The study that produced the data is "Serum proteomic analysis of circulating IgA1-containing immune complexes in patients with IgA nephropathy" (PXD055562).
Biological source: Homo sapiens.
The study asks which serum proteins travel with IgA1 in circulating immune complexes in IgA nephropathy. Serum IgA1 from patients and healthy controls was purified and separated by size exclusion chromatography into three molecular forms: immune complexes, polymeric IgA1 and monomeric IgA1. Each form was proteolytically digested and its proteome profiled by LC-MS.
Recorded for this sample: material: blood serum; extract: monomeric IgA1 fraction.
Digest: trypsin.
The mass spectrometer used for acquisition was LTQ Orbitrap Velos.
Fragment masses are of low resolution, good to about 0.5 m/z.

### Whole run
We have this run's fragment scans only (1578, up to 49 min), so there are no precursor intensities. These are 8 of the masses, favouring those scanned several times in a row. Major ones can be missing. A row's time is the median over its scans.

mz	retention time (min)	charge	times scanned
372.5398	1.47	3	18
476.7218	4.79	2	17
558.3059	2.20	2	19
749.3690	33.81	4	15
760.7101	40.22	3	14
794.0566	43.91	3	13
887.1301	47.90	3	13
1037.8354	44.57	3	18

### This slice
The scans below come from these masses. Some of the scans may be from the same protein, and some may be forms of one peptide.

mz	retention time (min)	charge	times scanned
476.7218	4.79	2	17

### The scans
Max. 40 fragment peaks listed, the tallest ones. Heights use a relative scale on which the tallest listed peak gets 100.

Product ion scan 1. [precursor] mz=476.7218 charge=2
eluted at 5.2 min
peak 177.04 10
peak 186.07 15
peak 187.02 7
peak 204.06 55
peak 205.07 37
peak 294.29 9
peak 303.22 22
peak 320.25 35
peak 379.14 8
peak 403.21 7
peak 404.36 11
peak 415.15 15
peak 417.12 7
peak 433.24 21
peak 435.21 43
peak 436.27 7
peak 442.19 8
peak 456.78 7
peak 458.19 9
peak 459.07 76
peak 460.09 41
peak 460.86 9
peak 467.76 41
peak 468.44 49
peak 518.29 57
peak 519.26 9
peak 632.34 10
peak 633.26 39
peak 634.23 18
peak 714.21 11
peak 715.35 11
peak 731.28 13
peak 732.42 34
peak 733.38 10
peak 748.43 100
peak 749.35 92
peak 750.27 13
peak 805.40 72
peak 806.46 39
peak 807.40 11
Call: GDFDNLSGK 0.95
Protein: DnaJ homolog subfamily C member 28 (DNAJC28, Q9NX36)
Peaks accounted for:
518.29 → y5+
204.06 → y2+
435.21 → b4+
467.76 → precursor-H2O++
633.26 → y6+
320.25 → b3+
634.23 → y6+ iso1
186.07 → y2-H2O+
731.28 → b7-H2O+
404.36 → y4+
519.26 → y5+ iso1
436.27 → b4+ iso1
417.12 → b4-H2O+

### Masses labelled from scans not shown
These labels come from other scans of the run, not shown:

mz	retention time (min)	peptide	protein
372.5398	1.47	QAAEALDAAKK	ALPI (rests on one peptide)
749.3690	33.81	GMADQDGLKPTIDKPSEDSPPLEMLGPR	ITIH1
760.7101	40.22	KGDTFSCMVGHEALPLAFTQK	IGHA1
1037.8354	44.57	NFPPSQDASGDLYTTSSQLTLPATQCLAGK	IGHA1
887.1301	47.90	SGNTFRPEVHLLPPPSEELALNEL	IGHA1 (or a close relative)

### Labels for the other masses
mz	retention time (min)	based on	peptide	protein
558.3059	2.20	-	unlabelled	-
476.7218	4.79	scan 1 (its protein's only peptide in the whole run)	GDFDNLSGK	DNAJC28 (rests on one peptide)
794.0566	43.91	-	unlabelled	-